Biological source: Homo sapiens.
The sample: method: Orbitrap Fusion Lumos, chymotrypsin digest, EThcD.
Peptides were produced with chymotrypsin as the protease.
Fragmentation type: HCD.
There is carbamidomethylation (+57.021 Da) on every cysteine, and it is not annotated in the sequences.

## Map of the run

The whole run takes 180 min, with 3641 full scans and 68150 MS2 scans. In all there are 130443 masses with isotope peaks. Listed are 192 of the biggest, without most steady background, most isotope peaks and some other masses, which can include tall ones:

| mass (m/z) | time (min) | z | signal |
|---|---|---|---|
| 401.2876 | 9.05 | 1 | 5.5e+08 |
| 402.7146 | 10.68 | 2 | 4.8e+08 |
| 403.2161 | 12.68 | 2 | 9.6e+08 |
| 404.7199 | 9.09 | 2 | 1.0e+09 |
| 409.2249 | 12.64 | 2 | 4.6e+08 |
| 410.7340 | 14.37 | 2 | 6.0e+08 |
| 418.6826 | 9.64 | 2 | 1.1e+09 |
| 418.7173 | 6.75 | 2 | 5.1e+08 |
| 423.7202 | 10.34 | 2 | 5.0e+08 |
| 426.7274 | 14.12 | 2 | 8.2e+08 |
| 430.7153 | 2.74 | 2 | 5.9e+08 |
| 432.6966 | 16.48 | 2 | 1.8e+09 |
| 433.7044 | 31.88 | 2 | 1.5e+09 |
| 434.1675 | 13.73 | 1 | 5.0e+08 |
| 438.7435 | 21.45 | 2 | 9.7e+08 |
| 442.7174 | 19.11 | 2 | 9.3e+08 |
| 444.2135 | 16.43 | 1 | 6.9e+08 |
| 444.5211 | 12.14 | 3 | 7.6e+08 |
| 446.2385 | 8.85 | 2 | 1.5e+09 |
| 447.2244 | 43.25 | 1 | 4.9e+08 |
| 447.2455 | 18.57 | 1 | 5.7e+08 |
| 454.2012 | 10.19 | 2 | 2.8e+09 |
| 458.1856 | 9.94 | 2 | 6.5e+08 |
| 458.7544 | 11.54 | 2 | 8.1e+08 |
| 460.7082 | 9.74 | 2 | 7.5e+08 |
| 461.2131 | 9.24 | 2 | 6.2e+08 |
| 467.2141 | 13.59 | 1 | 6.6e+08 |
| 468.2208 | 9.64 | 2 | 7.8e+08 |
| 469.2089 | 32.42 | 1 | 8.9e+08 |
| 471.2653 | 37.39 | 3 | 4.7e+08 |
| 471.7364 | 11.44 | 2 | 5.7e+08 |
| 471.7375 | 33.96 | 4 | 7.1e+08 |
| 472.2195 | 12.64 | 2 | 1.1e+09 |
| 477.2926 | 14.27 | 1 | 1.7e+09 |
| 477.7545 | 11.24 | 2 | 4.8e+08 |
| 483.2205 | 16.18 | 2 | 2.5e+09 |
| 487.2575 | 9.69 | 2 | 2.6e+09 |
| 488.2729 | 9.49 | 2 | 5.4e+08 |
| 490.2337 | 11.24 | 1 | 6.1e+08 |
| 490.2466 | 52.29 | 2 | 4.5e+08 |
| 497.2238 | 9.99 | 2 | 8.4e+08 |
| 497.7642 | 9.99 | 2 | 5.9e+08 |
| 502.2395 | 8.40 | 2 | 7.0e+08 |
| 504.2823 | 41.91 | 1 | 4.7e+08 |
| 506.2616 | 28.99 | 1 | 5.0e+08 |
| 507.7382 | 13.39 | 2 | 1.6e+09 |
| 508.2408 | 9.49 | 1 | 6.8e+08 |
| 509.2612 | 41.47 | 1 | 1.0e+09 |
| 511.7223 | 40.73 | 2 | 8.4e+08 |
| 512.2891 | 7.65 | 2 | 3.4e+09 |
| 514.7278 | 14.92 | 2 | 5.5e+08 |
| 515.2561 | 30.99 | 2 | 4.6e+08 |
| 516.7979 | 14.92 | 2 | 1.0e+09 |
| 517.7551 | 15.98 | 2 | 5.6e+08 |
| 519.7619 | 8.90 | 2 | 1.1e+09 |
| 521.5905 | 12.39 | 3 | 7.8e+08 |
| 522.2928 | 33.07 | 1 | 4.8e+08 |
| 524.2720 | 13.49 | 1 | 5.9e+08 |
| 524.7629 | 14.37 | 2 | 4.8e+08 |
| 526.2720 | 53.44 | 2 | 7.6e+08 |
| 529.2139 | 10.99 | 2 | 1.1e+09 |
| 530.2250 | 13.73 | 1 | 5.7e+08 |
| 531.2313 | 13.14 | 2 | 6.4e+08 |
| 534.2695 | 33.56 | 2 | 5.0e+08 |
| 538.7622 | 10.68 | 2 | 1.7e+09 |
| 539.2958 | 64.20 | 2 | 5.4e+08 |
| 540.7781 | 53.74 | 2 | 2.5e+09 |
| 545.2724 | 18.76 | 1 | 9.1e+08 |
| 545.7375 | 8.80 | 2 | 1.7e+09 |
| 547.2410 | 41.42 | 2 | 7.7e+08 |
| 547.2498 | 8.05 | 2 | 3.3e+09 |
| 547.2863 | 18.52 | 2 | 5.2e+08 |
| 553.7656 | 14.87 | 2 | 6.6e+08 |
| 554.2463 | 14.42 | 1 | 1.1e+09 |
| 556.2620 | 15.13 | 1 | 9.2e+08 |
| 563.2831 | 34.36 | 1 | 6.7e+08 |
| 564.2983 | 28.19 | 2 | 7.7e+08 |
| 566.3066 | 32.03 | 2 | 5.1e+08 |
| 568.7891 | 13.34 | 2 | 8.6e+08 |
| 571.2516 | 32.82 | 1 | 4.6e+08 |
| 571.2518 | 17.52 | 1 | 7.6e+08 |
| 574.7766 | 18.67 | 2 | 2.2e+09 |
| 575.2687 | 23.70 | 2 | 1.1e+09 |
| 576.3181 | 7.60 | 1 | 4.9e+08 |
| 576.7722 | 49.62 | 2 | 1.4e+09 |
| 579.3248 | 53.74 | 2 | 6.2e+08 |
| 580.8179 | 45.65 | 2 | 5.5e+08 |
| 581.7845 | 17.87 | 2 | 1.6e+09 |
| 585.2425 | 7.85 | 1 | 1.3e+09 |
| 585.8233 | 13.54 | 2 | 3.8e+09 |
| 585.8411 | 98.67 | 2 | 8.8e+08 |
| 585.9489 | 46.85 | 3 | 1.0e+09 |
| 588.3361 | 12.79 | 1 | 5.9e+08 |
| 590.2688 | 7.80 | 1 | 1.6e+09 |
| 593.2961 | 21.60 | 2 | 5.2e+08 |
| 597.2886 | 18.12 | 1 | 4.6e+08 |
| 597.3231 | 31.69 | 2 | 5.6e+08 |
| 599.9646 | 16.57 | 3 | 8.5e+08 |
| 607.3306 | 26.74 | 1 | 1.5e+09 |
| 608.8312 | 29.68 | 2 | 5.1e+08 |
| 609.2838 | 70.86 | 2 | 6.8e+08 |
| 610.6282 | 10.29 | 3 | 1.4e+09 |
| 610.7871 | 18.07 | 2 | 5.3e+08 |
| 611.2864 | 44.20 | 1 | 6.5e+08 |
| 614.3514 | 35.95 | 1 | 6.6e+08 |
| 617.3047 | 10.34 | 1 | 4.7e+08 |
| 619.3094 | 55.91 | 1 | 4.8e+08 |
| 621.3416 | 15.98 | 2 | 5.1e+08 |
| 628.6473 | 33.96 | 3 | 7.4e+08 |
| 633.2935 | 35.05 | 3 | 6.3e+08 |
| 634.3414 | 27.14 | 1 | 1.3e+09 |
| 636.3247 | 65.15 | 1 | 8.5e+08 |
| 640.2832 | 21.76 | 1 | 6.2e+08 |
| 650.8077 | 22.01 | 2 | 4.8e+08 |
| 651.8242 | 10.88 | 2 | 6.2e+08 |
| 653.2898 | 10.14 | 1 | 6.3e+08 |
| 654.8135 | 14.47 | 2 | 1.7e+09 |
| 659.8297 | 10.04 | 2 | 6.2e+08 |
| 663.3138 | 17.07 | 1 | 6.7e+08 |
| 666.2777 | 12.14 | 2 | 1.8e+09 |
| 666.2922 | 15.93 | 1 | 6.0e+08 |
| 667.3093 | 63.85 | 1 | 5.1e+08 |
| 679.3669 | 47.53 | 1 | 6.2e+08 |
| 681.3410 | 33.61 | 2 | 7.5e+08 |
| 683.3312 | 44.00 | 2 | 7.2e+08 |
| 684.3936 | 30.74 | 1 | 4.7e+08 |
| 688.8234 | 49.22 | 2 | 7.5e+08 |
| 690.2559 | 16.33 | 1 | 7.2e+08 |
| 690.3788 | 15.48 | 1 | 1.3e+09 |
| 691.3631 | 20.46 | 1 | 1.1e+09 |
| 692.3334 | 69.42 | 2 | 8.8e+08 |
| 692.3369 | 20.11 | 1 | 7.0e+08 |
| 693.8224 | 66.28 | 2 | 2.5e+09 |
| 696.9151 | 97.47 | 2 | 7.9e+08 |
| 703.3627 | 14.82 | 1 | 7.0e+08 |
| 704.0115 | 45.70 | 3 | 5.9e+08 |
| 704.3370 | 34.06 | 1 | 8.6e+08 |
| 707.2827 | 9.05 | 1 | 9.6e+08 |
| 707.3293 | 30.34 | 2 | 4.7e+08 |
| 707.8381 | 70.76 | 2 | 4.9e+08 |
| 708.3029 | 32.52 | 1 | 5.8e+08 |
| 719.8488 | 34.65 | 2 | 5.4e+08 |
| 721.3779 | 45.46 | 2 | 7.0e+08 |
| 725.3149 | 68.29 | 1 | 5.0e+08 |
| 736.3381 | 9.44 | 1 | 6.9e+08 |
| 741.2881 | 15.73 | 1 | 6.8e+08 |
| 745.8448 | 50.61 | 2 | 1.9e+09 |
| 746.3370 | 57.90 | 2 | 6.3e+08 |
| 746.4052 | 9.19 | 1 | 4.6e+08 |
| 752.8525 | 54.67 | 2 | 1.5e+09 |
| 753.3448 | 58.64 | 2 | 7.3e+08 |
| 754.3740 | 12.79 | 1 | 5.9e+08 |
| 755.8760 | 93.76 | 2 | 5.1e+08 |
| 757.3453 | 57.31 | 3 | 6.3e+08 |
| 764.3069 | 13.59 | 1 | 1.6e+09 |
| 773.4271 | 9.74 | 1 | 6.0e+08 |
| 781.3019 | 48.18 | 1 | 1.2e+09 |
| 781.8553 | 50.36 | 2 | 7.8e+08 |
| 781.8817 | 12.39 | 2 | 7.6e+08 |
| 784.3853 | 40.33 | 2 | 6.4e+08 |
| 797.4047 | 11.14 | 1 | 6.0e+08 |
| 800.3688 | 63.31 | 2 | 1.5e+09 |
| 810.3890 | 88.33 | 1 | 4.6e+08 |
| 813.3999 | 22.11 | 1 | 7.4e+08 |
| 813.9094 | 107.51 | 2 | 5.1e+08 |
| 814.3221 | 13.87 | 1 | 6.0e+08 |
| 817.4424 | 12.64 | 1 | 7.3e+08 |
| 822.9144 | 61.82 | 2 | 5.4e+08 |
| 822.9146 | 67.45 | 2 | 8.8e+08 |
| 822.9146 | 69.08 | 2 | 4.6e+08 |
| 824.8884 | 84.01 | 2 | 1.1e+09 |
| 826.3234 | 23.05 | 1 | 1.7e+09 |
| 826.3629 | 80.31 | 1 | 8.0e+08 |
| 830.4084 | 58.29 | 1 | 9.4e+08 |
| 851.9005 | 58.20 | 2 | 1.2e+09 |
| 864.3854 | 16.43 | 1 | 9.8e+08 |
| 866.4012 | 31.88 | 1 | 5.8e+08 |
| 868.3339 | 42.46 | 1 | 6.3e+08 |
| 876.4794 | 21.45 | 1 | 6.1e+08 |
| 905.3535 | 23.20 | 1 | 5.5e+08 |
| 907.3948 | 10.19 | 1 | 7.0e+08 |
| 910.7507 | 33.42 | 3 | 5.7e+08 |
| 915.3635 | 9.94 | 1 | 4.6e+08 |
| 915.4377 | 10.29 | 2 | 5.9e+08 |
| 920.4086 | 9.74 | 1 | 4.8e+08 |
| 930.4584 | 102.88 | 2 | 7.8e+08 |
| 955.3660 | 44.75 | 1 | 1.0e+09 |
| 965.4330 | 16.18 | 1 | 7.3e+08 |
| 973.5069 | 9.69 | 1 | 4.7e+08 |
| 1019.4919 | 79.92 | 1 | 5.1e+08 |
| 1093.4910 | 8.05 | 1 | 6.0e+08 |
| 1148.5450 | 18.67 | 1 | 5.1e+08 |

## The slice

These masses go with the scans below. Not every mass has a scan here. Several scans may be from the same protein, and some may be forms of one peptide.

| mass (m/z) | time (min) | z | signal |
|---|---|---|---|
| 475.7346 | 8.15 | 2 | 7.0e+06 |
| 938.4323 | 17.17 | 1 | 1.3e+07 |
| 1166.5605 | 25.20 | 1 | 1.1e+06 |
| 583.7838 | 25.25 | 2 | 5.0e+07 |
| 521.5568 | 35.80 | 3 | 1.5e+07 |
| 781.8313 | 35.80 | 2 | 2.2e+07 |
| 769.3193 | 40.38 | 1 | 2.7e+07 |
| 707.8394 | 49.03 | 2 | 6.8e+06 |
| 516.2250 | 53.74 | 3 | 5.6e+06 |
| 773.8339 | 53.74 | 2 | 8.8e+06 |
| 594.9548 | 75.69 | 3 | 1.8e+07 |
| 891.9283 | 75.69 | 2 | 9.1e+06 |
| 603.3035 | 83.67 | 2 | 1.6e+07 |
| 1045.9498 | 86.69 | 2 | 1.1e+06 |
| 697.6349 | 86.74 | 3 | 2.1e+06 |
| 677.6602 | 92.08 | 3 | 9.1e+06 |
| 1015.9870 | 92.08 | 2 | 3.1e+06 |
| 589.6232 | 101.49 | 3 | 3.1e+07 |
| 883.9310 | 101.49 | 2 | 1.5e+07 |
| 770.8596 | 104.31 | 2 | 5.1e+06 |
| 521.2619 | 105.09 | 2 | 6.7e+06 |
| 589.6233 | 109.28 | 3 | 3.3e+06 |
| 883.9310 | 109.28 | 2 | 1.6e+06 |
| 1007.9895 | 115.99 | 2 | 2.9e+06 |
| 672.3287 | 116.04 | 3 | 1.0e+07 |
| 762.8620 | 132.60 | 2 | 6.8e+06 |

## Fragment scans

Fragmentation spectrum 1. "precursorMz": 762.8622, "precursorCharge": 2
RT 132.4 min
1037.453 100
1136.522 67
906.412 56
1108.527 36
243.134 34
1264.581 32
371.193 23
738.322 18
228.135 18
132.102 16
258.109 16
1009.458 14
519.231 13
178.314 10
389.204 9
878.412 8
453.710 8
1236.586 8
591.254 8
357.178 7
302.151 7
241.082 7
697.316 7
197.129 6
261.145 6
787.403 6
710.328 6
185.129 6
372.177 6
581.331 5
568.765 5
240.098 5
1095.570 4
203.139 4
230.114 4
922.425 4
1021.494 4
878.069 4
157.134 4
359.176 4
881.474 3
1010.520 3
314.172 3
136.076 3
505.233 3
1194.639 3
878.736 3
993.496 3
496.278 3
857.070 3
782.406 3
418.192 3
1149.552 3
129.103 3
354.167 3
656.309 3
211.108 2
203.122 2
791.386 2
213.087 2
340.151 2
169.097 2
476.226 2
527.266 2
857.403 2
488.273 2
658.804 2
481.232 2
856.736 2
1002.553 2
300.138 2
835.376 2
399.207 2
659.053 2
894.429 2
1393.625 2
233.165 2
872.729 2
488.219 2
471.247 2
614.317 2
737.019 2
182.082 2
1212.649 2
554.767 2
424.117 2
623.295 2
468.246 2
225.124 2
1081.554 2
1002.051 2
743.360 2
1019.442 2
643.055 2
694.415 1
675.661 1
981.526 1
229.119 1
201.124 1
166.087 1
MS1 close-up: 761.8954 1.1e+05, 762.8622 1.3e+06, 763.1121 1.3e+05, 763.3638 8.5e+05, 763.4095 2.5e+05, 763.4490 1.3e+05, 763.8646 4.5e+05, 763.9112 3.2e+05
Proposed sequence: DGFRDFPAMVQEL
Confidence: 0.99
Other contenders: none
Protein: Lysosomal alpha-glucosidase (GAA, P10253)
Annotation:
1037.453	b9
1136.522	b10
906.412	b8
1108.527	a10
243.134	y2-18
1264.581	b11
371.193	y3-18
738.322	b6
228.135	internal VQ
132.102	y1
258.109	internal QE
1009.458	a9
519.231	b9(2+)
389.204	y3
878.412	a8
453.710	b8(2+)
1236.586	a11
591.254	b5
357.178	internal VQE
697.316	b12(2+)
261.145	y2
787.403	y7
710.328	a6
372.177	y3-17
568.765	b10(2+)
240.098	internal QE-18
230.114	internal QE-28
359.176	internal MVQ
418.192	b7(2+)
656.309	internal PAMVQE
169.097	internal PA
476.226	b4
527.266	internal PAMVQ
488.273	y4
300.138	internal PAM
835.376	b7
399.207	internal PAMV
1393.625	b12
488.219	internal MVQE
471.247	y4-17
1019.442	b9-18

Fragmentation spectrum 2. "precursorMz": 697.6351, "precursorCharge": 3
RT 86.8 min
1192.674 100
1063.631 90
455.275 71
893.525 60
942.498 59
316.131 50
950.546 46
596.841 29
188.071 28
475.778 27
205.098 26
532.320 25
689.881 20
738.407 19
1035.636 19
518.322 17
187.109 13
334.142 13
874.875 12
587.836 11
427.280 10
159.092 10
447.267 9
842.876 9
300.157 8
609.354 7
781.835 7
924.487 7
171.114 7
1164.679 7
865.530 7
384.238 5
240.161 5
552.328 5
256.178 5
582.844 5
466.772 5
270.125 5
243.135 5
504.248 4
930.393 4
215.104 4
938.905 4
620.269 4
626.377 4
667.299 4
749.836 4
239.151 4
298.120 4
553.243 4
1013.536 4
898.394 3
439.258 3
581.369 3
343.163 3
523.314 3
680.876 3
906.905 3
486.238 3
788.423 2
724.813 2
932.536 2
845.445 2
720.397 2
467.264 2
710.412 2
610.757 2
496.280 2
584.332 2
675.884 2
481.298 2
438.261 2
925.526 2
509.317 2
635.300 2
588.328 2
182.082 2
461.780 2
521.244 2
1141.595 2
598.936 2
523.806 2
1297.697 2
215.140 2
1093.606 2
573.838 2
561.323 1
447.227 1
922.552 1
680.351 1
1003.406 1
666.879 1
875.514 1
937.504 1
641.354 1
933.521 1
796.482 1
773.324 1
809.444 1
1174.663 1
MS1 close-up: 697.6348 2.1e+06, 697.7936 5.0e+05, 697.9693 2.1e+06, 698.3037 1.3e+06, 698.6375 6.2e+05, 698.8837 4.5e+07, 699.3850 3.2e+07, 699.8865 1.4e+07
Proposed sequence: DVQWNDLDYM[Oxidation]DSRRDF
Confidence: 0.90
Other contenders: none
Protein: Lysosomal alpha-glucosidase (GAA, P10253)
Annotation:
187.109	a2
874.875	y13(2+)
159.092	immonium W
842.876	y13-64(2+)
781.835	y12(2+)
930.393	y14-17(2+)
215.104	b2
938.905	y14(2+)
667.299	y10(2+)
749.836	y12-64(2+)
553.243	y8(2+)
343.163	b3
906.905	y14-64(2+)
724.813	y11(2+)
610.757	y9(2+)
635.300	y10-64(2+)
521.244	y8-64(2+)
680.351	y5
773.324	y12-17(2+)

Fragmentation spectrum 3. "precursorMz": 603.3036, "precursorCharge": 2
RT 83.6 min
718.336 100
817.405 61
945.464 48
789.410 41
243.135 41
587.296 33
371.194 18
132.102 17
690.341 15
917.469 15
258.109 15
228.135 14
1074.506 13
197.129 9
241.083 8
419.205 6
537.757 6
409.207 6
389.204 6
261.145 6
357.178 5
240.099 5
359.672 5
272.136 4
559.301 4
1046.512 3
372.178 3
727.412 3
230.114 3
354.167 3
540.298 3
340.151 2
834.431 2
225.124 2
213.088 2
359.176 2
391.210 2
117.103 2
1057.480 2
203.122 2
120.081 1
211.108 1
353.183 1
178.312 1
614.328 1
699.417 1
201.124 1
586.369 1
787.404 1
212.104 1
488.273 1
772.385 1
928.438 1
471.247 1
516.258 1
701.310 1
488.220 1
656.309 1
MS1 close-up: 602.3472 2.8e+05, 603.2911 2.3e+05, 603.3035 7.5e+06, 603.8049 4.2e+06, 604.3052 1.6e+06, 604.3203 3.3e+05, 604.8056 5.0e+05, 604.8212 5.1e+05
Compared with scan 1, the neutral mass is about 319.12 Da lighter. Recurring here: that scan's y1, y2, y3, y4 and y7. Moved by the same mass: scan 1's b5 to 272.136 (b2 here), b6 to 419.205 (b3 here), b7 to 516.258 (b4 here), b8 to 587.296 (b5 here), b9 to 718.336 (b6 here).
Proposed sequence: RDFPAMVQEL
Confidence: 0.99
Other contenders: none
Protein: Lysosomal alpha-glucosidase (GAA, P10253)
Annotation:
718.336	b6
817.405	b7
945.464	b8
789.410	a7
243.135	y2-18
587.296	b5
371.194	y3-18
132.102	y1
690.341	a6
917.469	a8
258.109	internal QE
228.135	internal VQ
1074.506	b9
419.205	b3
537.757	b9(2+)
409.207	b7(2+)
389.204	y3
261.145	y2
357.178	internal VQE
240.099	internal QE-18
359.672	b6(2+)
272.136	b2
559.301	a5
1046.512	a9
372.178	y3-17
230.114	internal QE-28
359.176	internal MVQ
391.210	a3
1057.480	b9-17
120.081	immonium F
787.404	y7
488.273	y4
928.438	b8-17
471.247	y4-17
516.258	b4
701.310	b6-17
488.220	internal MVQE
656.309	internal PAMVQE

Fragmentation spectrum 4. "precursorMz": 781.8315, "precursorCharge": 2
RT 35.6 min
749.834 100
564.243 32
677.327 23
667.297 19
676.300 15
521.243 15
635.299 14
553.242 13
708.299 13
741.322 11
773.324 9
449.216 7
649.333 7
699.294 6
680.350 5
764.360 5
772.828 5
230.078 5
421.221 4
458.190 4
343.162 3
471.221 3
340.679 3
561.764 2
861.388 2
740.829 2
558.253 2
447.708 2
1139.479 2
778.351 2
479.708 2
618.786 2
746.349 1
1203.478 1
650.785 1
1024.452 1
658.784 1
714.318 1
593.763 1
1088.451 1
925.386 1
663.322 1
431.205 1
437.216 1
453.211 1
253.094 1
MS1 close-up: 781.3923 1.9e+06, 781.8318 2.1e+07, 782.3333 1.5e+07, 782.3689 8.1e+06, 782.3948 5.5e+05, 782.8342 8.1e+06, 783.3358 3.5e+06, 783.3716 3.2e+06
Against scan 2, this peptide measures about 528.24 Da lighter. Recurring here: scan 2's y5, y8(2+) and y10(2+).
Proposed sequence: NDLDYM[Oxidation]DSRRDF
Confidence: 0.99
Other contenders: none
Protein: Lysosomal alpha-glucosidase (GAA, P10253)
Annotation:
749.834	p-64(2+)
667.297	y10(2+)
521.243	y8-64(2+)
635.299	y10-64(2+)
553.242	y8(2+)
773.324	p-17(2+)
699.294	b11(2+)
680.350	y5
772.828	p-18(2+)
230.078	b2
458.190	b4
343.162	b3
778.351	y6-17
1203.478	y9-17
658.784	y10-17(2+)
1088.451	y8-17
925.386	y7-17
663.322	y5-17
437.216	y3

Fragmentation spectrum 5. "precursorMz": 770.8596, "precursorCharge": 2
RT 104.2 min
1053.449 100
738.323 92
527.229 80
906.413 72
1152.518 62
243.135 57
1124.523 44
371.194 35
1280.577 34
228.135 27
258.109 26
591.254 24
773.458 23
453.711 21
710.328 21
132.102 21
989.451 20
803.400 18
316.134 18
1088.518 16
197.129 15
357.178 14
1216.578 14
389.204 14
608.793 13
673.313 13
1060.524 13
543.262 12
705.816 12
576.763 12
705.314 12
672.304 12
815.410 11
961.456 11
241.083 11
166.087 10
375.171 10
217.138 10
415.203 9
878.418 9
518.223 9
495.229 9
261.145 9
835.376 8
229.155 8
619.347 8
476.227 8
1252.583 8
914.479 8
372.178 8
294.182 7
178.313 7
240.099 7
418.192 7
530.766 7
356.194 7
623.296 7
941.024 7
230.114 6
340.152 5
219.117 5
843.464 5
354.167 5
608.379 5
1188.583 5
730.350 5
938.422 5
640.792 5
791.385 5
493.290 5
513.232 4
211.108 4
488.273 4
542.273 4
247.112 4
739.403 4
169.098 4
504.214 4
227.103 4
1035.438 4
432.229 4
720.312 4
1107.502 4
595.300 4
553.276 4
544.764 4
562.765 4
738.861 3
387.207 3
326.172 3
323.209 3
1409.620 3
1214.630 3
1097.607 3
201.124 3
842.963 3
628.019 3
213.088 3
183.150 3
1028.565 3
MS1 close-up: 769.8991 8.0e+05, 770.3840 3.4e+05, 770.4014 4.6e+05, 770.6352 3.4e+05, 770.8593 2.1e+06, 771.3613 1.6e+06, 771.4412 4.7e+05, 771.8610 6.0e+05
Relative to scan 1, the neutral mass is about 15.99 Da heavier. Recurring here: scan 1's b7, b7(2+), b8, b8(2+), y1, y2, y3 and y4. Shifted by that mass, divided by the ion's charge: that scan's b9 to 1053.449, b9(2+) to 527.229, b10 to 1152.518, b10(2+) to 576.763, b11 to 1280.577.
Proposed sequence: DGFRDFPAM[Oxidation]VQEL
Confidence: 0.99
Other contenders: none
Protein: Lysosomal alpha-glucosidase (GAA, P10253)
Annotation:
1053.449	b9
738.323	b6
527.229	b9(2+)
906.413	b8
1152.518	b10
243.135	y2-18
1124.523	a10
371.194	y3-18
1280.577	b11
228.135	internal VQ
258.109	internal QE
591.254	b5
453.711	b8(2+)
710.328	a6
132.102	y1
989.451	b9-64
803.400	y7
316.134	internal PAM[Oxidation]
1088.518	b10-64
357.178	internal VQE
1216.578	b11-64
389.204	y3
543.262	internal PAM[Oxidation]VQ
705.816	b12(2+) M+1
576.763	b10(2+)
705.314	b12(2+)
672.304	internal PAM[Oxidation]VQE
375.171	internal M[Oxidation]VQ
415.203	internal PAM[Oxidation]V
878.418	a8
518.223	b9-18(2+)
261.145	y2
835.376	b7
476.227	b4
1252.583	a11
372.178	y3-17
240.099	internal QE-18
418.192	b7(2+)
230.114	internal QE-28
219.117	internal M[Oxidation]V-28
640.792	b11(2+)
488.273	y4
247.112	internal M[Oxidation]V
739.403	y7-64
169.098	internal PA
504.214	internal M[Oxidation]VQE
1035.438	b9-18
720.312	b6-18
738.861	p-64(2+)
1409.620	b12

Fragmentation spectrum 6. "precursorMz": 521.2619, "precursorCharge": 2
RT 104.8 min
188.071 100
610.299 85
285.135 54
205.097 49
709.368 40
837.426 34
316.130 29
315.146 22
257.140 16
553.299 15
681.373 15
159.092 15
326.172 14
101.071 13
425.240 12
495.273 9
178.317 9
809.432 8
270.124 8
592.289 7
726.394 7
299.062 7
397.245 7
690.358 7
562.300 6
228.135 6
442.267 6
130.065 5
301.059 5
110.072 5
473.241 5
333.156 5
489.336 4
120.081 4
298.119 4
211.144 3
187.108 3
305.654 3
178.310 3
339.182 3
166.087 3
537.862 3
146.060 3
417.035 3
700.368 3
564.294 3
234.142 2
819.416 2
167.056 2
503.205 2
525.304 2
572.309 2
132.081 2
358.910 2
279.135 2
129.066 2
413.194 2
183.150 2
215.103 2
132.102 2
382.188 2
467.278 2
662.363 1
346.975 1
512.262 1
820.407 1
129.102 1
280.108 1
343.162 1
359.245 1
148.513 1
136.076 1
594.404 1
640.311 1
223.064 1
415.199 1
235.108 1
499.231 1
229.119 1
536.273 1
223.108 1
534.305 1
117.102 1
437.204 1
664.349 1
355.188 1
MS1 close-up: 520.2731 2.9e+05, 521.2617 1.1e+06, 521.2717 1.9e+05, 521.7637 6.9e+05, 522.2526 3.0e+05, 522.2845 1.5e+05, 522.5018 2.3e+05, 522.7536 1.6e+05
Proposed sequence: HFPLDVQW
Confidence: 0.99
Other contenders: none
Protein: Lysosomal alpha-glucosidase (GAA, P10253)
Annotation:
610.299	b5
285.135	b2
205.097	y1
709.368	b6
837.426	b7
316.130	y2-17
315.146	y2-18
257.140	a2
553.299	internal PLDVQ
681.373	a6
159.092	immonium W
326.172	internal PLD
101.071	immonium Q
425.240	internal PLDV
495.273	b4
809.432	a7
592.289	b5-18
228.135	internal VQ
110.072	immonium H
473.241	internal FPLD
333.156	y2
120.081	immonium F
211.144	internal PL
187.108	internal DV-28
305.654	b5(2+)
819.416	b7-18
183.150	internal PL-28
215.103	internal DV
382.188	b3
467.278	a4
512.262	p-18(2+)
820.407	b7-17
343.162	internal DVQ
415.199	y3-17
229.119	internal LD
355.188	b6(2+)

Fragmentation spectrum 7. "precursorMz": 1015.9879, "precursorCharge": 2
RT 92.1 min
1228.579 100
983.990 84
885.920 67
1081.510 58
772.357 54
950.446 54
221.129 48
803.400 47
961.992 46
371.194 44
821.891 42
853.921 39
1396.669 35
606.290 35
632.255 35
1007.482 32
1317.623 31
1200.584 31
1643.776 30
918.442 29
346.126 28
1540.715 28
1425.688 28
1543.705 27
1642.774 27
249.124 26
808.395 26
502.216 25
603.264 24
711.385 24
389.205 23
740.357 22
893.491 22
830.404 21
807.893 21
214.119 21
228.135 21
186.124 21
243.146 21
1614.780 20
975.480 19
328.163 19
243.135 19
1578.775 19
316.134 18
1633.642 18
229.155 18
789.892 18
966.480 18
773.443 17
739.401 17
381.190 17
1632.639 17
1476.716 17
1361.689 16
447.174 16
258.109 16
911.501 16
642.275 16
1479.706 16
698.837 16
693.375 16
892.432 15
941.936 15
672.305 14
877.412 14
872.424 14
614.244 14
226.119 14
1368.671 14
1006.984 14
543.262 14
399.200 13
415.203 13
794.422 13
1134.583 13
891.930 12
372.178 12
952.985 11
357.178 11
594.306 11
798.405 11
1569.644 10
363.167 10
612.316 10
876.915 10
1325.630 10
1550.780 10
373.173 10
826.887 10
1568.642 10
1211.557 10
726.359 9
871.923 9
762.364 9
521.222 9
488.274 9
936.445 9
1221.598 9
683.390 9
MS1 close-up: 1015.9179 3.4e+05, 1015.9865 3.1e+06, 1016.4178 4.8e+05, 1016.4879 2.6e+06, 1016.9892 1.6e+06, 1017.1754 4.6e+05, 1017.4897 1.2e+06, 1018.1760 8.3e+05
Against scan 5, the neutral mass is about 490.26 Da heavier. The peaks in common include that scan's y3, y4 and y7. Shifted by that mass: that scan's b4 to 966.480 (b8 here), b5 to 1081.510 (b9 here), b6 to 1228.579 (b10 here), b7 to 1325.630 (b11 here), b8 to 1396.669 (b12 here).
Proposed sequence: TFNKDGFRDFPAM[Oxidation]VQEL
Confidence: 0.99
Other contenders: none
Protein: Lysosomal alpha-glucosidase (GAA, P10253)
Annotation:
1228.579	b10
983.990	p-64(2+)
885.920	b15(2+)
1081.510	b9
772.357	b13(2+)
950.446	b16(2+)
221.129	a2
803.400	y7
371.194	y3-18
821.891	b14(2+)
1396.669	b12
606.290	b5
1007.482	p-17(2+)
1200.584	a10
1643.776	b14 M+1
1540.715	y13
1425.688	y12
1543.705	b13
1642.774	b14
249.124	b2
389.205	y3
228.135	internal VQ
243.146	internal NK
1614.780	a14
243.135	y2-18
1578.775	b14-64
316.134	internal PAM[Oxidation]
966.480	b8
739.401	y7-64
1476.716	y13-64
1361.689	y12-64
258.109	internal QE
1479.706	b13-64
698.837	b12(2+)
892.432	y15(2+) M+1
941.936	b16-17(2+)
672.305	internal PAM[Oxidation]VQE
877.412	b15-17(2+)
1368.671	y11
1006.984	p-18(2+)
543.262	internal PAM[Oxidation]VQ
415.203	internal PAM[Oxidation]V
891.930	y15(2+)
372.178	y3-17
357.178	internal VQE
363.167	b3
876.915	b15-18(2+)
1325.630	b11
1211.557	b10-17
488.274	y4
1221.598	y10

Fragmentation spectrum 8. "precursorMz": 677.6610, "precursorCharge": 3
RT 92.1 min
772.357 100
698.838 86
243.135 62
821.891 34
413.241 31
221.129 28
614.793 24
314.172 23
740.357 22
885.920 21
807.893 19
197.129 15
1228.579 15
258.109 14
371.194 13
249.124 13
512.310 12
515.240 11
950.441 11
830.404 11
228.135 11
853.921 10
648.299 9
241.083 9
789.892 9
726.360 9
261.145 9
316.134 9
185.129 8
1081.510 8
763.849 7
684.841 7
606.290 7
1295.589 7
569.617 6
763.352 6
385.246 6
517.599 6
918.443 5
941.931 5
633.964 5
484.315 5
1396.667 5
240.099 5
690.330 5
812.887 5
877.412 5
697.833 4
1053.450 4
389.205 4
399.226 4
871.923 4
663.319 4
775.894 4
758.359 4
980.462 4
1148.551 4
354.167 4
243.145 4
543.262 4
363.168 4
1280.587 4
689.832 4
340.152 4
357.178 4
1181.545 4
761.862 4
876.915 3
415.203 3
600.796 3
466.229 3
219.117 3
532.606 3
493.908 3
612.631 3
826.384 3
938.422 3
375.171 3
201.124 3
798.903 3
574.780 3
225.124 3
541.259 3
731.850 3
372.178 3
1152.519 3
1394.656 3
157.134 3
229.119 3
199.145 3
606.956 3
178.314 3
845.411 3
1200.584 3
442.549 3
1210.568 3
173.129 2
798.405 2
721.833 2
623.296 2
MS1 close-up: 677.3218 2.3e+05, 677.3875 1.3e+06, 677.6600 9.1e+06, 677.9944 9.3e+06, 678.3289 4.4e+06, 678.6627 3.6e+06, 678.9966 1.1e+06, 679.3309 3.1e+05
Same neutral mass as scan 7, in a different charge state and at about the same time. Shared peaks include scan 7's b10, b12, b12(2+), b13(2+), b14(2+), b15(2+), b16(2+) and y3.
Proposed sequence: TFNKDGFRDFPAM[Oxidation]VQEL
Confidence: 0.99
Other contenders: none
Protein: Lysosomal alpha-glucosidase (GAA, P10253)
Annotation:
772.357	b13(2+)
698.838	b12(2+)
243.135	y2-18
821.891	b14(2+)
221.129	a2
614.793	b10(2+)
885.920	b15(2+)
1228.579	b10
258.109	internal QE
371.194	y3-18
249.124	b2
950.441	b16(2+)
228.135	internal VQ
261.145	y2
316.134	internal PAM[Oxidation]
1081.510	b9
763.849	b13-17(2+)
684.841	y11(2+)
606.290	b5
763.352	b13-18(2+)
941.931	b16-17(2+)
1396.667	b12
240.099	internal QE-18
690.330	b12-17(2+)
812.887	b14-18(2+)
877.412	b15-17(2+)
389.205	y3
243.145	internal NK
543.262	internal PAM[Oxidation]VQ
363.168	b3
689.832	b12-18(2+)
357.178	internal VQE
761.862	y13-18(2+)
876.915	b15-18(2+)
415.203	internal PAM[Oxidation]V
375.171	internal M[Oxidation]VQ
541.259	b9(2+)
372.178	y3-17
1200.584	a10
1210.568	b10-18

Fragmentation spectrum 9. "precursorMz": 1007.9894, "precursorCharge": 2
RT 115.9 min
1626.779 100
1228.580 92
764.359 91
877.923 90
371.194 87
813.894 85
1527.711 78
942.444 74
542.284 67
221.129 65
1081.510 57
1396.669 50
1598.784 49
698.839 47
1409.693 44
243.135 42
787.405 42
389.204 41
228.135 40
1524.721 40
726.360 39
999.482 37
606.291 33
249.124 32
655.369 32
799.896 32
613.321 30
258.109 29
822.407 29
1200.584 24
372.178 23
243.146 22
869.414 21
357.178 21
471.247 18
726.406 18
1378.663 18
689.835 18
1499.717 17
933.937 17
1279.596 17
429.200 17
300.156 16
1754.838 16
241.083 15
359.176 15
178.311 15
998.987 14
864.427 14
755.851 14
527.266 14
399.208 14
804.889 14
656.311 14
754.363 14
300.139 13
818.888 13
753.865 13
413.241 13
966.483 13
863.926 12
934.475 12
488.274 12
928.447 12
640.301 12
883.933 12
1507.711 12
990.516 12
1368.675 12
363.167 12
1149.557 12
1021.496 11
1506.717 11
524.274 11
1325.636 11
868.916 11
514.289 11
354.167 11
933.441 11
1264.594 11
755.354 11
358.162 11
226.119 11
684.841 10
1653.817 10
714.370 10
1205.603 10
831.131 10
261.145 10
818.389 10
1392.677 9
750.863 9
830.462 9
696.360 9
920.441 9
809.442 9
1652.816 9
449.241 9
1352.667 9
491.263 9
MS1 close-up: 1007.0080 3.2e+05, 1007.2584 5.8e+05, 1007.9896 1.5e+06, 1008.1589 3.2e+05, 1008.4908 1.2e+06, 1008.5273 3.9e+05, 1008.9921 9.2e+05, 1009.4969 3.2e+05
Compared with scan 8, the neutral mass is about 16.00 Da lighter. Shared peaks include scan 8's b3, b5, b9, b10, b12, b12(2+), y2 and y3. Shifted by that mass, divided by the ion's charge: that scan's b13(2+) to 764.359, b14(2+) to 813.894, b15(2+) to 877.923, b16(2+) to 942.444.
Proposed sequence: TFNKDGFRDFPAMVQEL
Confidence: 0.99
Other contenders: none
Protein: Lysosomal alpha-glucosidase (GAA, P10253)
Annotation:
1626.779	b14
1228.580	b10
764.359	b13(2+)
877.923	b15(2+)
371.194	y3-18
813.894	b14(2+)
1527.711	b13
942.444	b16(2+)
221.129	a2
1081.510	b9
1396.669	b12
1598.784	a14
698.839	b12(2+)
1409.693	y12
243.135	y2-18
787.405	y7
389.204	y3
228.135	internal VQ
1524.721	y13
999.482	p-17(2+)
606.291	b5
249.124	b2
258.109	internal QE
1200.584	a10
372.178	y3-17
243.146	internal NK
869.414	b15-17(2+)
357.178	internal VQE
471.247	y4-17
1378.663	b12-18
689.835	b12-18(2+)
1499.717	a13
933.937	b16-17(2+)
1754.838	b15
359.176	internal MVQ
998.987	p-18(2+)
755.851	b13-17(2+)
527.266	internal PAMVQ
399.208	internal PAMV
804.889	b14-18(2+)
656.311	internal PAMVQE
754.363	y13-18(2+) M+1
300.139	internal PAM
753.865	y13-18(2+)
966.483	b8
934.475	y8
488.274	y4
883.933	y15(2+)
1507.711	y13-18 M+1
1368.675	a12
363.167	b3
1506.717	y13-18
1325.636	b11
868.916	b15-18(2+)
933.441	b16-18(2+)
755.354	b13-18(2+)
1653.817	y14 M+1
1205.603	y10
261.145	y2
1392.677	y12-17
1652.816	y14
1352.667	y11
491.263	b4

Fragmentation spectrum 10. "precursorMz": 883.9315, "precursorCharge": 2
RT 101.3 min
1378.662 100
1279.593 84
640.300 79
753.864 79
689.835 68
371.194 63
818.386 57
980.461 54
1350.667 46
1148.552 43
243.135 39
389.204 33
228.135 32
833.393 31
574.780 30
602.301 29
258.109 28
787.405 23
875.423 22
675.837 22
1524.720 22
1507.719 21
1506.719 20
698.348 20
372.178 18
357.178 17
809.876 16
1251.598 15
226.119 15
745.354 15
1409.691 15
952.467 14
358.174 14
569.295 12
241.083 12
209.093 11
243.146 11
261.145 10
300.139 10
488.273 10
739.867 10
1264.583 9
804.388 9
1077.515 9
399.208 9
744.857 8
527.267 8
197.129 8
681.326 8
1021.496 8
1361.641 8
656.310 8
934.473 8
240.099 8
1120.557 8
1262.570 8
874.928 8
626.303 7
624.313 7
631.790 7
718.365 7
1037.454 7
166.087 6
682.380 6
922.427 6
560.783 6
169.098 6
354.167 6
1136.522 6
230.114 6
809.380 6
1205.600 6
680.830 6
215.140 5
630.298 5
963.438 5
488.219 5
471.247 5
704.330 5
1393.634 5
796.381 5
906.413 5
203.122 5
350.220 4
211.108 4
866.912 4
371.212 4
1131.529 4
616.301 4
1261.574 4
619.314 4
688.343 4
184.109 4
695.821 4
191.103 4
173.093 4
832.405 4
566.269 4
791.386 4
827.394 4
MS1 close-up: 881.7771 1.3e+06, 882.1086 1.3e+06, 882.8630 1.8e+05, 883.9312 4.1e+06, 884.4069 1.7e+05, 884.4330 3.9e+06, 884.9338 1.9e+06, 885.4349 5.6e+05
Relative to scan 1, this peptide measures about 242.14 Da heavier. Shared peaks include scan 1's y2, y3, y4 and y7. Moved by the same mass: scan 1's b4 to 718.365 (b6 here), b5 to 833.393 (b7 here), b6 to 980.461 (b8 here), b7 to 1077.515 (b9 here), b8 to 1148.552 (b10 here).
Proposed sequence: NKDGFRDFPAMVQEL
Confidence: 0.99
Other contenders: none
Protein: Lysosomal alpha-glucosidase (GAA, P10253)
Annotation:
1378.662	b12
1279.593	b11
640.300	b11(2+)
753.864	b13(2+)
689.835	b12(2+)
371.194	y3-18
818.386	b14(2+)
980.461	b8
1350.667	a12
1148.552	b10
243.135	y2-18
389.204	y3
228.135	internal VQ
833.393	b7
574.780	b10(2+)
258.109	internal QE
787.405	y7
875.423	p-17(2+)
1524.720	y13
1507.719	b13 M+1
1506.719	b13
372.178	y3-17
357.178	internal VQE
809.876	b14-17(2+)
1251.598	a11
226.119	b2-17
745.354	b13-17(2+)
1409.691	y12
952.467	a8
358.174	b3
243.146	b2
261.145	y2
300.139	internal PAM
488.273	y4
1077.515	b9
399.208	internal PAMV
744.857	b13-18(2+)
527.267	internal PAMVQ
681.326	b12-17(2+)
1361.641	b12-17
656.310	internal PAMVQE
934.473	y8
240.099	internal QE-18
1120.557	a10
1262.570	b11-17
874.928	p-18(2+)
631.790	b11-17(2+)
718.365	b6
169.098	internal PA
230.114	internal QE-28
809.380	b14-18(2+)
1205.600	y10
680.830	b12-18(2+)
963.438	b8-17
488.219	internal MVQE
471.247	y4-17
1131.529	b10-17
1261.574	b11-18
619.314	y5
566.269	b10-17(2+)

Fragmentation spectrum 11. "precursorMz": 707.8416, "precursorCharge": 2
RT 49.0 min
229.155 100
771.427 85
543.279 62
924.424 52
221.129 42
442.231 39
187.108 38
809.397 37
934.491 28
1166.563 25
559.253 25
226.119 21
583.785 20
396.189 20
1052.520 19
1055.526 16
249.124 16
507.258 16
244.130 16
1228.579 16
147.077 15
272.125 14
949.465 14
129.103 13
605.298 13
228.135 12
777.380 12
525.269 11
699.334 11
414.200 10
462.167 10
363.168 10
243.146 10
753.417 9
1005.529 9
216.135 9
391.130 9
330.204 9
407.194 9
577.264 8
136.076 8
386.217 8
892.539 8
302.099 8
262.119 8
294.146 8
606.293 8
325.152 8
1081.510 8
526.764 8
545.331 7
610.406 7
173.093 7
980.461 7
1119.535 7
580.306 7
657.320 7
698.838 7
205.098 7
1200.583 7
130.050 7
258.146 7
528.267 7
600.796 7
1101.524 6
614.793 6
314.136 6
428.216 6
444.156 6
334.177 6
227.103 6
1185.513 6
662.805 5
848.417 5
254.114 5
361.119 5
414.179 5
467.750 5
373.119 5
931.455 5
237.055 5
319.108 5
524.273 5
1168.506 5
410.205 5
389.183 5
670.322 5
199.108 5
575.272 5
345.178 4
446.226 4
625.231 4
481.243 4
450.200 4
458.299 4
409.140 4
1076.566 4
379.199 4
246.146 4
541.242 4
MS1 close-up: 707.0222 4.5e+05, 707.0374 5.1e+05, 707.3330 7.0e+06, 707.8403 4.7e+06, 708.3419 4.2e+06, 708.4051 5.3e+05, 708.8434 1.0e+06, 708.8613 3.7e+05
Compared with scan 9, the neutral mass is about 600.30 Da lighter. Recurring here: scan 9's b2, b3, b5, b9 and b10. Shifted by that mass: that scan's y7 to 187.108 (y2 here), y8 to 334.177 (y3 here), y12 to 809.397 (y7 here), y13 to 924.424 (y8 here), y14 to 1052.520 (y9 here).
Proposed sequence: TFNKDGFRDFPA
Confidence: 0.99
Other contenders: none
Protein: Lysosomal alpha-glucosidase (GAA, P10253)
Annotation:
924.424	y8
221.129	a2
187.108	y2
809.397	y7
1166.563	y10
583.785	y10(2+)
1052.520	y9
249.124	b2
1228.579	b10
699.334	p-17(2+)
363.168	b3
606.293	b5
1081.510	b9
526.764	y9(2+)
657.320	y11(2+)
698.838	p-18(2+)
1200.583	a10
614.793	b10(2+)
334.177	y3
575.272	y10-17(2+)

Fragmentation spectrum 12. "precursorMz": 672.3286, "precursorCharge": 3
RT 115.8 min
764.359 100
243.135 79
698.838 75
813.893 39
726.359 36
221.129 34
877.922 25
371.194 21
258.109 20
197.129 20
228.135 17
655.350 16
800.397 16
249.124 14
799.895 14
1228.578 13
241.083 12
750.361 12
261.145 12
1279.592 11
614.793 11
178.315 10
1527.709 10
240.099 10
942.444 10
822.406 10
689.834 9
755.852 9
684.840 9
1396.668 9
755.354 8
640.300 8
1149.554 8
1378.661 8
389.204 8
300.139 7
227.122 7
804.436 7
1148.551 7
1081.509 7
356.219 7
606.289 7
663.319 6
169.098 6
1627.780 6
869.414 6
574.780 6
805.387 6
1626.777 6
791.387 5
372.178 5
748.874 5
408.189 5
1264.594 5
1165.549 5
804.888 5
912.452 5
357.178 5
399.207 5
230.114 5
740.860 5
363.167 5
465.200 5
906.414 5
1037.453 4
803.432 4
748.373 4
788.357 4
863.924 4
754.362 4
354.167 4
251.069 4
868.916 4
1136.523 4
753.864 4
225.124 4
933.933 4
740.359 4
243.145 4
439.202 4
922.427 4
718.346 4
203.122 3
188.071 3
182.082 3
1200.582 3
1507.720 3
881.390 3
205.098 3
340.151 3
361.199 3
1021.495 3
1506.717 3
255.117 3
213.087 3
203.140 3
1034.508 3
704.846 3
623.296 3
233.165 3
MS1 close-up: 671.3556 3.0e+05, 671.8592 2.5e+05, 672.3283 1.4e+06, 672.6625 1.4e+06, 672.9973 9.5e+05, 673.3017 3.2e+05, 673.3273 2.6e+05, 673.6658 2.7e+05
Same neutral mass as scan 9, at another charge and at about the same time. The peaks in common include that scan's b13, b13(2+), b14, b14(2+), b15(2+), b16(2+), y2 and y3.
Proposed sequence: TFNKDGFRDFPAMVQEL
Confidence: 0.99
Other contenders: none
Protein: Lysosomal alpha-glucosidase (GAA, P10253)
Annotation:
764.359	b13(2+)
243.135	y2-18
698.838	b12(2+)
813.893	b14(2+)
221.129	a2
877.922	b15(2+)
371.194	y3-18
258.109	internal QE
228.135	internal VQ
249.124	b2
1228.578	b10
261.145	y2
614.793	b10(2+)
1527.709	b13
240.099	internal QE-18
942.444	b16(2+)
689.834	b12-18(2+)
755.852	b13-17(2+)
1396.668	b12
755.354	b13-18(2+)
1378.661	b12-18
389.204	y3
300.139	internal PAM
1081.509	b9
606.289	b5
169.098	internal PA
1627.780	b14 M+1
869.414	b15-17(2+)
805.387	b14-17(2+)
1626.777	b14
372.178	y3-17
804.888	b14-18(2+)
357.178	internal VQE
399.207	internal PAMV
230.114	internal QE-28
363.167	b3
754.362	y13-18(2+) M+1
868.916	b15-18(2+)
753.864	y13-18(2+)
933.933	b16-17(2+)
243.145	internal NK
1200.582	a10
1507.720	y13-18 M+1
205.098	internal GF
361.199	internal GFR
1506.717	y13-18

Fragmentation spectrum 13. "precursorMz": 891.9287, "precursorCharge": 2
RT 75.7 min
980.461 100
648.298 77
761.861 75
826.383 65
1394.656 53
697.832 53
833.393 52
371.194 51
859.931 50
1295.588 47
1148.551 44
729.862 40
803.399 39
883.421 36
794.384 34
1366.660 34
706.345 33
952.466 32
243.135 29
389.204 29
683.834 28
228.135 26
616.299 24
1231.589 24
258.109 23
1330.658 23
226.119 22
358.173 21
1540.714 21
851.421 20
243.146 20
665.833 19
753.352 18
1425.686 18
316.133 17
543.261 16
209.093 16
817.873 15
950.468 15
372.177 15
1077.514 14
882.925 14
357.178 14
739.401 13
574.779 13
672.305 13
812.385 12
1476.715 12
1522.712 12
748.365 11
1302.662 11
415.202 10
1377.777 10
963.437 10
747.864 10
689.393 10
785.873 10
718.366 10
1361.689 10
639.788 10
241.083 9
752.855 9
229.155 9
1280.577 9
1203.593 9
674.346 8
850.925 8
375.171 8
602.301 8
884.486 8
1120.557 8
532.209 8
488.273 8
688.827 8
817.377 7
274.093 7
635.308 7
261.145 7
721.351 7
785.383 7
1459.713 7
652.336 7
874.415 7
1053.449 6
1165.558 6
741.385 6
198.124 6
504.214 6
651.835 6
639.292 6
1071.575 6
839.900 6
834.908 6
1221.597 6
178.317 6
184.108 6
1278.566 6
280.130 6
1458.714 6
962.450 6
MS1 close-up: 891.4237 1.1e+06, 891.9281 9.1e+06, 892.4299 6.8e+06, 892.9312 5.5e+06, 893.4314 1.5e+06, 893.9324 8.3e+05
Compared with scan 10, the neutral mass is about 15.99 Da heavier. Recurring here: scan 10's b7, b8, b9, b10, b10(2+), y2, y3 and y4. Shifted by that mass, divided by the ion's charge: scan 10's b11 to 1295.588, b11(2+) to 648.298, b12 to 1394.656, b12(2+) to 697.832, b13 to 1522.712.
Proposed sequence: NKDGFRDFPAM[Oxidation]VQEL
Confidence: 0.99
Other contenders: none
Protein: Lysosomal alpha-glucosidase (GAA, P10253)
Annotation:
980.461	b8
648.298	b11(2+)
761.861	b13(2+)
826.383	b14(2+)
1394.656	b12
697.832	b12(2+)
833.393	b7
371.194	y3-18
859.931	p-64(2+)
1295.588	b11
1148.551	b10
803.399	y7
883.421	p-17(2+)
1366.660	a12
706.345	y6
952.466	a8
243.135	y2-18
389.204	y3
228.135	internal VQ
1231.589	b11-64
258.109	internal QE
1330.658	b12-64
226.119	b2-17
358.173	b3
1540.714	y13
243.146	b2
753.352	b13-17(2+)
1425.686	y12
316.133	internal PAM[Oxidation]
543.261	internal PAM[Oxidation]VQ
817.873	b14-17(2+)
950.468	y8
372.177	y3-17
1077.514	b9
882.925	p-18(2+)
357.178	internal VQE
739.401	y7-64
574.779	b10(2+)
672.305	internal PAM[Oxidation]VQE
1476.715	y13-64
1522.712	b13
415.202	internal PAM[Oxidation]V
963.437	b8-17
718.366	b6
1361.689	y12-64
639.788	b11-17(2+)
752.855	b13-18(2+)
1203.593	y10-18
375.171	internal M[Oxidation]VQ
602.301	y10-18(2+)
1120.557	a10
488.273	y4
688.827	b12-18(2+)
817.377	b14-18(2+)
635.308	y5
261.145	y2
785.383	y7-18
1459.713	b13-64 M+1
504.214	internal M[Oxidation]VQE
639.292	b11-18(2+)
834.908	y14(2+)
1221.597	y10
1278.566	b11-17
1458.714	b13-64
962.450	b8-18

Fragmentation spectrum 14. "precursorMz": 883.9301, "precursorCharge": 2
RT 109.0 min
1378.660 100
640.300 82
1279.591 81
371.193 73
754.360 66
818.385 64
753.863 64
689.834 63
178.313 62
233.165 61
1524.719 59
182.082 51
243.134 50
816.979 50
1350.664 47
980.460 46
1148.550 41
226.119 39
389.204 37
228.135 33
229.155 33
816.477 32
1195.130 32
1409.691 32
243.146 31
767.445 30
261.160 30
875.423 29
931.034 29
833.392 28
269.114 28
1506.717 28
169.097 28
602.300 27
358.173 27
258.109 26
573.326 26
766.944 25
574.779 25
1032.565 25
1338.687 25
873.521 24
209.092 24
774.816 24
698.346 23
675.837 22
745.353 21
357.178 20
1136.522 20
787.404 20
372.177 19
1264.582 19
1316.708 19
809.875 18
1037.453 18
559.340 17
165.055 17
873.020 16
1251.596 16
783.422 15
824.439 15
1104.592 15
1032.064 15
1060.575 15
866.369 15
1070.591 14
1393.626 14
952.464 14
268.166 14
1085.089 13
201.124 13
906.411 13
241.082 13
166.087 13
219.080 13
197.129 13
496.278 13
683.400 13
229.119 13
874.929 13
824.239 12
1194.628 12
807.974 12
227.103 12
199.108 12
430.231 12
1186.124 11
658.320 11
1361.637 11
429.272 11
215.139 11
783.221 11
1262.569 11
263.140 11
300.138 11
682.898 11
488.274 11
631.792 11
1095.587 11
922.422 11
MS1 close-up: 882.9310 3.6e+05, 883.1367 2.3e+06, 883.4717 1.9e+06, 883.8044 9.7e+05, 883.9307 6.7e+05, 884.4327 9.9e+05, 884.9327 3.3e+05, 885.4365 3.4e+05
The same precursor as scan 10, but 8 min later. Recurring here: that scan's b13, b13(2+), b14(2+), y3, y4, y7, y12 and y13.
Proposed sequence: NKDGFRDFPAMVQEL
Confidence: 0.99
Other contenders: none
Protein: Lysosomal alpha-glucosidase (GAA, P10253)
Annotation:
1378.660	b12
640.300	b11(2+)
1279.591	b11
371.193	y3-18
754.360	b13(2+) M+1
818.385	b14(2+)
753.863	b13(2+)
689.834	b12(2+)
1524.719	y13
243.134	y2-18
1350.664	a12
980.460	b8
1148.550	b10
226.119	b2-17
389.204	y3
228.135	internal VQ
1409.691	y12
243.146	b2
875.423	p-17(2+)
833.392	b7
1506.717	b13
169.097	internal PA
358.173	b3
258.109	internal QE
574.779	b10(2+)
745.353	b13-17(2+)
357.178	internal VQE
787.404	y7
372.177	y3-17
809.875	b14-17(2+)
1251.596	a11
952.464	a8
874.929	p-18(2+)
1361.637	b12-17
1262.569	b11-17
300.138	internal PAM
488.274	y4
631.792	b11-17(2+)

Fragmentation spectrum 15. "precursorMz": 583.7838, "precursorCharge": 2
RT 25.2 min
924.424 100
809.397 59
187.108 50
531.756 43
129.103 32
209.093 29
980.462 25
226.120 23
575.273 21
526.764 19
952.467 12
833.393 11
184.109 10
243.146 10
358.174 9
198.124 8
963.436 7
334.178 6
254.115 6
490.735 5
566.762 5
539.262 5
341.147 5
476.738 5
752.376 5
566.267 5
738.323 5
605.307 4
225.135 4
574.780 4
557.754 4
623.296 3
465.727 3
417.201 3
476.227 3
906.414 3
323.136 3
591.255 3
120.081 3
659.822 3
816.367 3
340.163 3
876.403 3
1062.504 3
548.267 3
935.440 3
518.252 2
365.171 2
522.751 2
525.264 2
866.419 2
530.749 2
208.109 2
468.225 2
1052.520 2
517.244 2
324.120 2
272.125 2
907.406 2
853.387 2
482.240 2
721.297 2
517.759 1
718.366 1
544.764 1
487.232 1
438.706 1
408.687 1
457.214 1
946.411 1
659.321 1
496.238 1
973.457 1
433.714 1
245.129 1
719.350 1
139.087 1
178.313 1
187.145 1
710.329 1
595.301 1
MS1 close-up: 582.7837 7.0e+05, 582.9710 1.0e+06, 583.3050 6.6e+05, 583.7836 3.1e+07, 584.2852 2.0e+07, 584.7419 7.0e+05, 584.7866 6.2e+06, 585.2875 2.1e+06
Compared with scan 11, the neutral mass is about 248.12 Da lighter. The peaks in common include scan 11's y2, y3, y7, y8, y9 and y9(2+). Moved by the same mass, divided by the ion's charge: that scan's b5 to 358.174 (b3 here), b9 to 833.393 (b7 here), b10 to 980.462 (b8 here), b10(2+) to 490.735 (b8(2+) here).
Proposed sequence: NKDGFRDFPA
Confidence: 0.99
Other contenders: none
Protein: Lysosomal alpha-glucosidase (GAA, P10253)
Annotation:
924.424	y8
809.397	y7
187.108	y2
980.462	b8
226.120	b2-17
575.273	p-17(2+)
526.764	y9(2+)
952.467	a8
833.393	b7
243.146	b2
358.174	b3
963.436	b8-17
334.178	y3
490.735	b8(2+)
539.262	b9(2+)
341.147	b3-17
752.376	y6
605.307	y5
225.135	b2-18
574.780	p-18(2+)
417.201	b7(2+)
476.227	internal DGFR
906.414	y8-18
120.081	immonium F
816.367	b7-17
340.163	b3-18
518.252	y9-17(2+)
530.749	b9-17(2+)
1052.520	y9
907.406	y8-17
517.759	y9-18(2+)
718.366	b6
408.687	b7-17(2+)
245.129	internal FP

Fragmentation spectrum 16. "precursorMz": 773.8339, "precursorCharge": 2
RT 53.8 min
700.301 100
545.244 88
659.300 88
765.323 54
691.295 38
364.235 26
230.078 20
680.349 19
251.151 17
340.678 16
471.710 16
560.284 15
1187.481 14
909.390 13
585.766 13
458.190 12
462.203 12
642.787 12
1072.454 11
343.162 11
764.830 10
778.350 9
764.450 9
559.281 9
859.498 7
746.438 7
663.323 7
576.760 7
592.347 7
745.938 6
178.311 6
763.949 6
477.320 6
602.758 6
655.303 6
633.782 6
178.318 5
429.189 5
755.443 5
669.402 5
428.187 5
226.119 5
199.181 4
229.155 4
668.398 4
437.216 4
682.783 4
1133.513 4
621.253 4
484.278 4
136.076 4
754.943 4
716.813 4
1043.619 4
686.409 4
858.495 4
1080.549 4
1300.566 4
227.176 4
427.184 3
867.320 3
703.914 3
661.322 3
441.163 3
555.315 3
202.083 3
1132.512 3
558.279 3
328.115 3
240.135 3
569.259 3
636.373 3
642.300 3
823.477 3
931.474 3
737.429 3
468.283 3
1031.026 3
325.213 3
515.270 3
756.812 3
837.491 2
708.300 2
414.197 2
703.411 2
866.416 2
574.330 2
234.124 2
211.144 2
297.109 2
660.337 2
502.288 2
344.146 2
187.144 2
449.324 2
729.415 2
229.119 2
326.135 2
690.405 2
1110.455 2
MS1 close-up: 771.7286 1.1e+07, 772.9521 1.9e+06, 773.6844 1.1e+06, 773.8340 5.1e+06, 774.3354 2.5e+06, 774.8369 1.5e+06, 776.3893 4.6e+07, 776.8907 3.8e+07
Compared with scan 4, this peptide measures about 16.00 Da lighter. Shared peaks include scan 4's b2, b3, b4, y3 and y5. Shifted by that mass, divided by the ion's charge: scan 4's b11(2+) to 691.295, y8(2+) to 545.244, y10(2+) to 659.300.
Proposed sequence: NDLDYMDSRRDF
Confidence: 0.99
Other contenders: none
Protein: Lysosomal alpha-glucosidase (GAA, P10253)
Annotation:
545.244	y8(2+)
659.300	y10(2+)
765.323	p-17(2+)
691.295	b11(2+)
230.078	b2
680.349	y5
1187.481	y9-17
909.390	y7-17
458.190	b4
1072.454	y8-17
343.162	b3
764.830	p-18(2+)
778.350	y6-17
663.323	y5-17
602.758	y9(2+)
633.782	b10(2+)
437.216	y3
682.783	b11-17(2+)
621.253	b5
136.076	immonium Y
716.813	y11(2+)
1300.566	y10-17
867.320	b7
441.163	b4-17
202.083	a2
515.270	internal DSRR
708.300	y11-17(2+)
344.146	internal DLD
229.119	internal DL
326.135	b3-17
1110.455	b9

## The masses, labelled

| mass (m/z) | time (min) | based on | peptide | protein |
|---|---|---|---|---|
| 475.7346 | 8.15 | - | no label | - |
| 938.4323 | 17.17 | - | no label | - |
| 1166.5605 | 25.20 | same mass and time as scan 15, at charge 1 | NKDGFRDFPA | GAA |
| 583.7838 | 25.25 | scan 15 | NKDGFRDFPA | GAA |
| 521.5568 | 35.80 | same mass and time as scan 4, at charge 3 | NDLDYM[Oxidation]DSRRDF | GAA |
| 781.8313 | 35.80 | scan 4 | NDLDYM[Oxidation]DSRRDF | GAA |
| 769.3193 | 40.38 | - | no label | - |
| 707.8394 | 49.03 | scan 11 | TFNKDGFRDFPA | GAA |
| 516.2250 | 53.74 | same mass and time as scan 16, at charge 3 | NDLDYMDSRRDF | GAA |
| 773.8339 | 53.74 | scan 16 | NDLDYMDSRRDF | GAA |
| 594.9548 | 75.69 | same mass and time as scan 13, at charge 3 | NKDGFRDFPAM[Oxidation]VQEL | GAA |
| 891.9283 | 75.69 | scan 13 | NKDGFRDFPAM[Oxidation]VQEL | GAA |
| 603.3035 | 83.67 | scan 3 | RDFPAMVQEL | GAA |
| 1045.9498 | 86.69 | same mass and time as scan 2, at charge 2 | DVQWNDLDYM[Oxidation]DSRRDF | GAA |
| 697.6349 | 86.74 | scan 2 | DVQWNDLDYM[Oxidation]DSRRDF | GAA |
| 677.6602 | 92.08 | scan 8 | TFNKDGFRDFPAM[Oxidation]VQEL | GAA |
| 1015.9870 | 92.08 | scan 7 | TFNKDGFRDFPAM[Oxidation]VQEL | GAA |
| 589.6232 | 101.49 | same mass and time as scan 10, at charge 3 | NKDGFRDFPAMVQEL | GAA |
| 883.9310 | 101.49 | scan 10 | NKDGFRDFPAMVQEL | GAA |
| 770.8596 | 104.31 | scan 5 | DGFRDFPAM[Oxidation]VQEL | GAA |
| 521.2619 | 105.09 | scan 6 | HFPLDVQW | GAA |
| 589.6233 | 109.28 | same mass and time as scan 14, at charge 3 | NKDGFRDFPAMVQEL | GAA |
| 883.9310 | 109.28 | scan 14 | NKDGFRDFPAMVQEL | GAA |
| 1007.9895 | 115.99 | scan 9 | TFNKDGFRDFPAMVQEL | GAA |
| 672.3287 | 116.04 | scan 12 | TFNKDGFRDFPAMVQEL | GAA |
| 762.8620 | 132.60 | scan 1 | DGFRDFPAMVQEL | GAA |

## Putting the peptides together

- Scans 1, 2, 3, 4, 5, 6, 7, 8, 9, 10, 11, 12, 13, 14, 15 and 16: 9 peptides of Lysosomal alpha-glucosidase (GAA, P10253). These scans cover residues 395-431 of its 952 residues.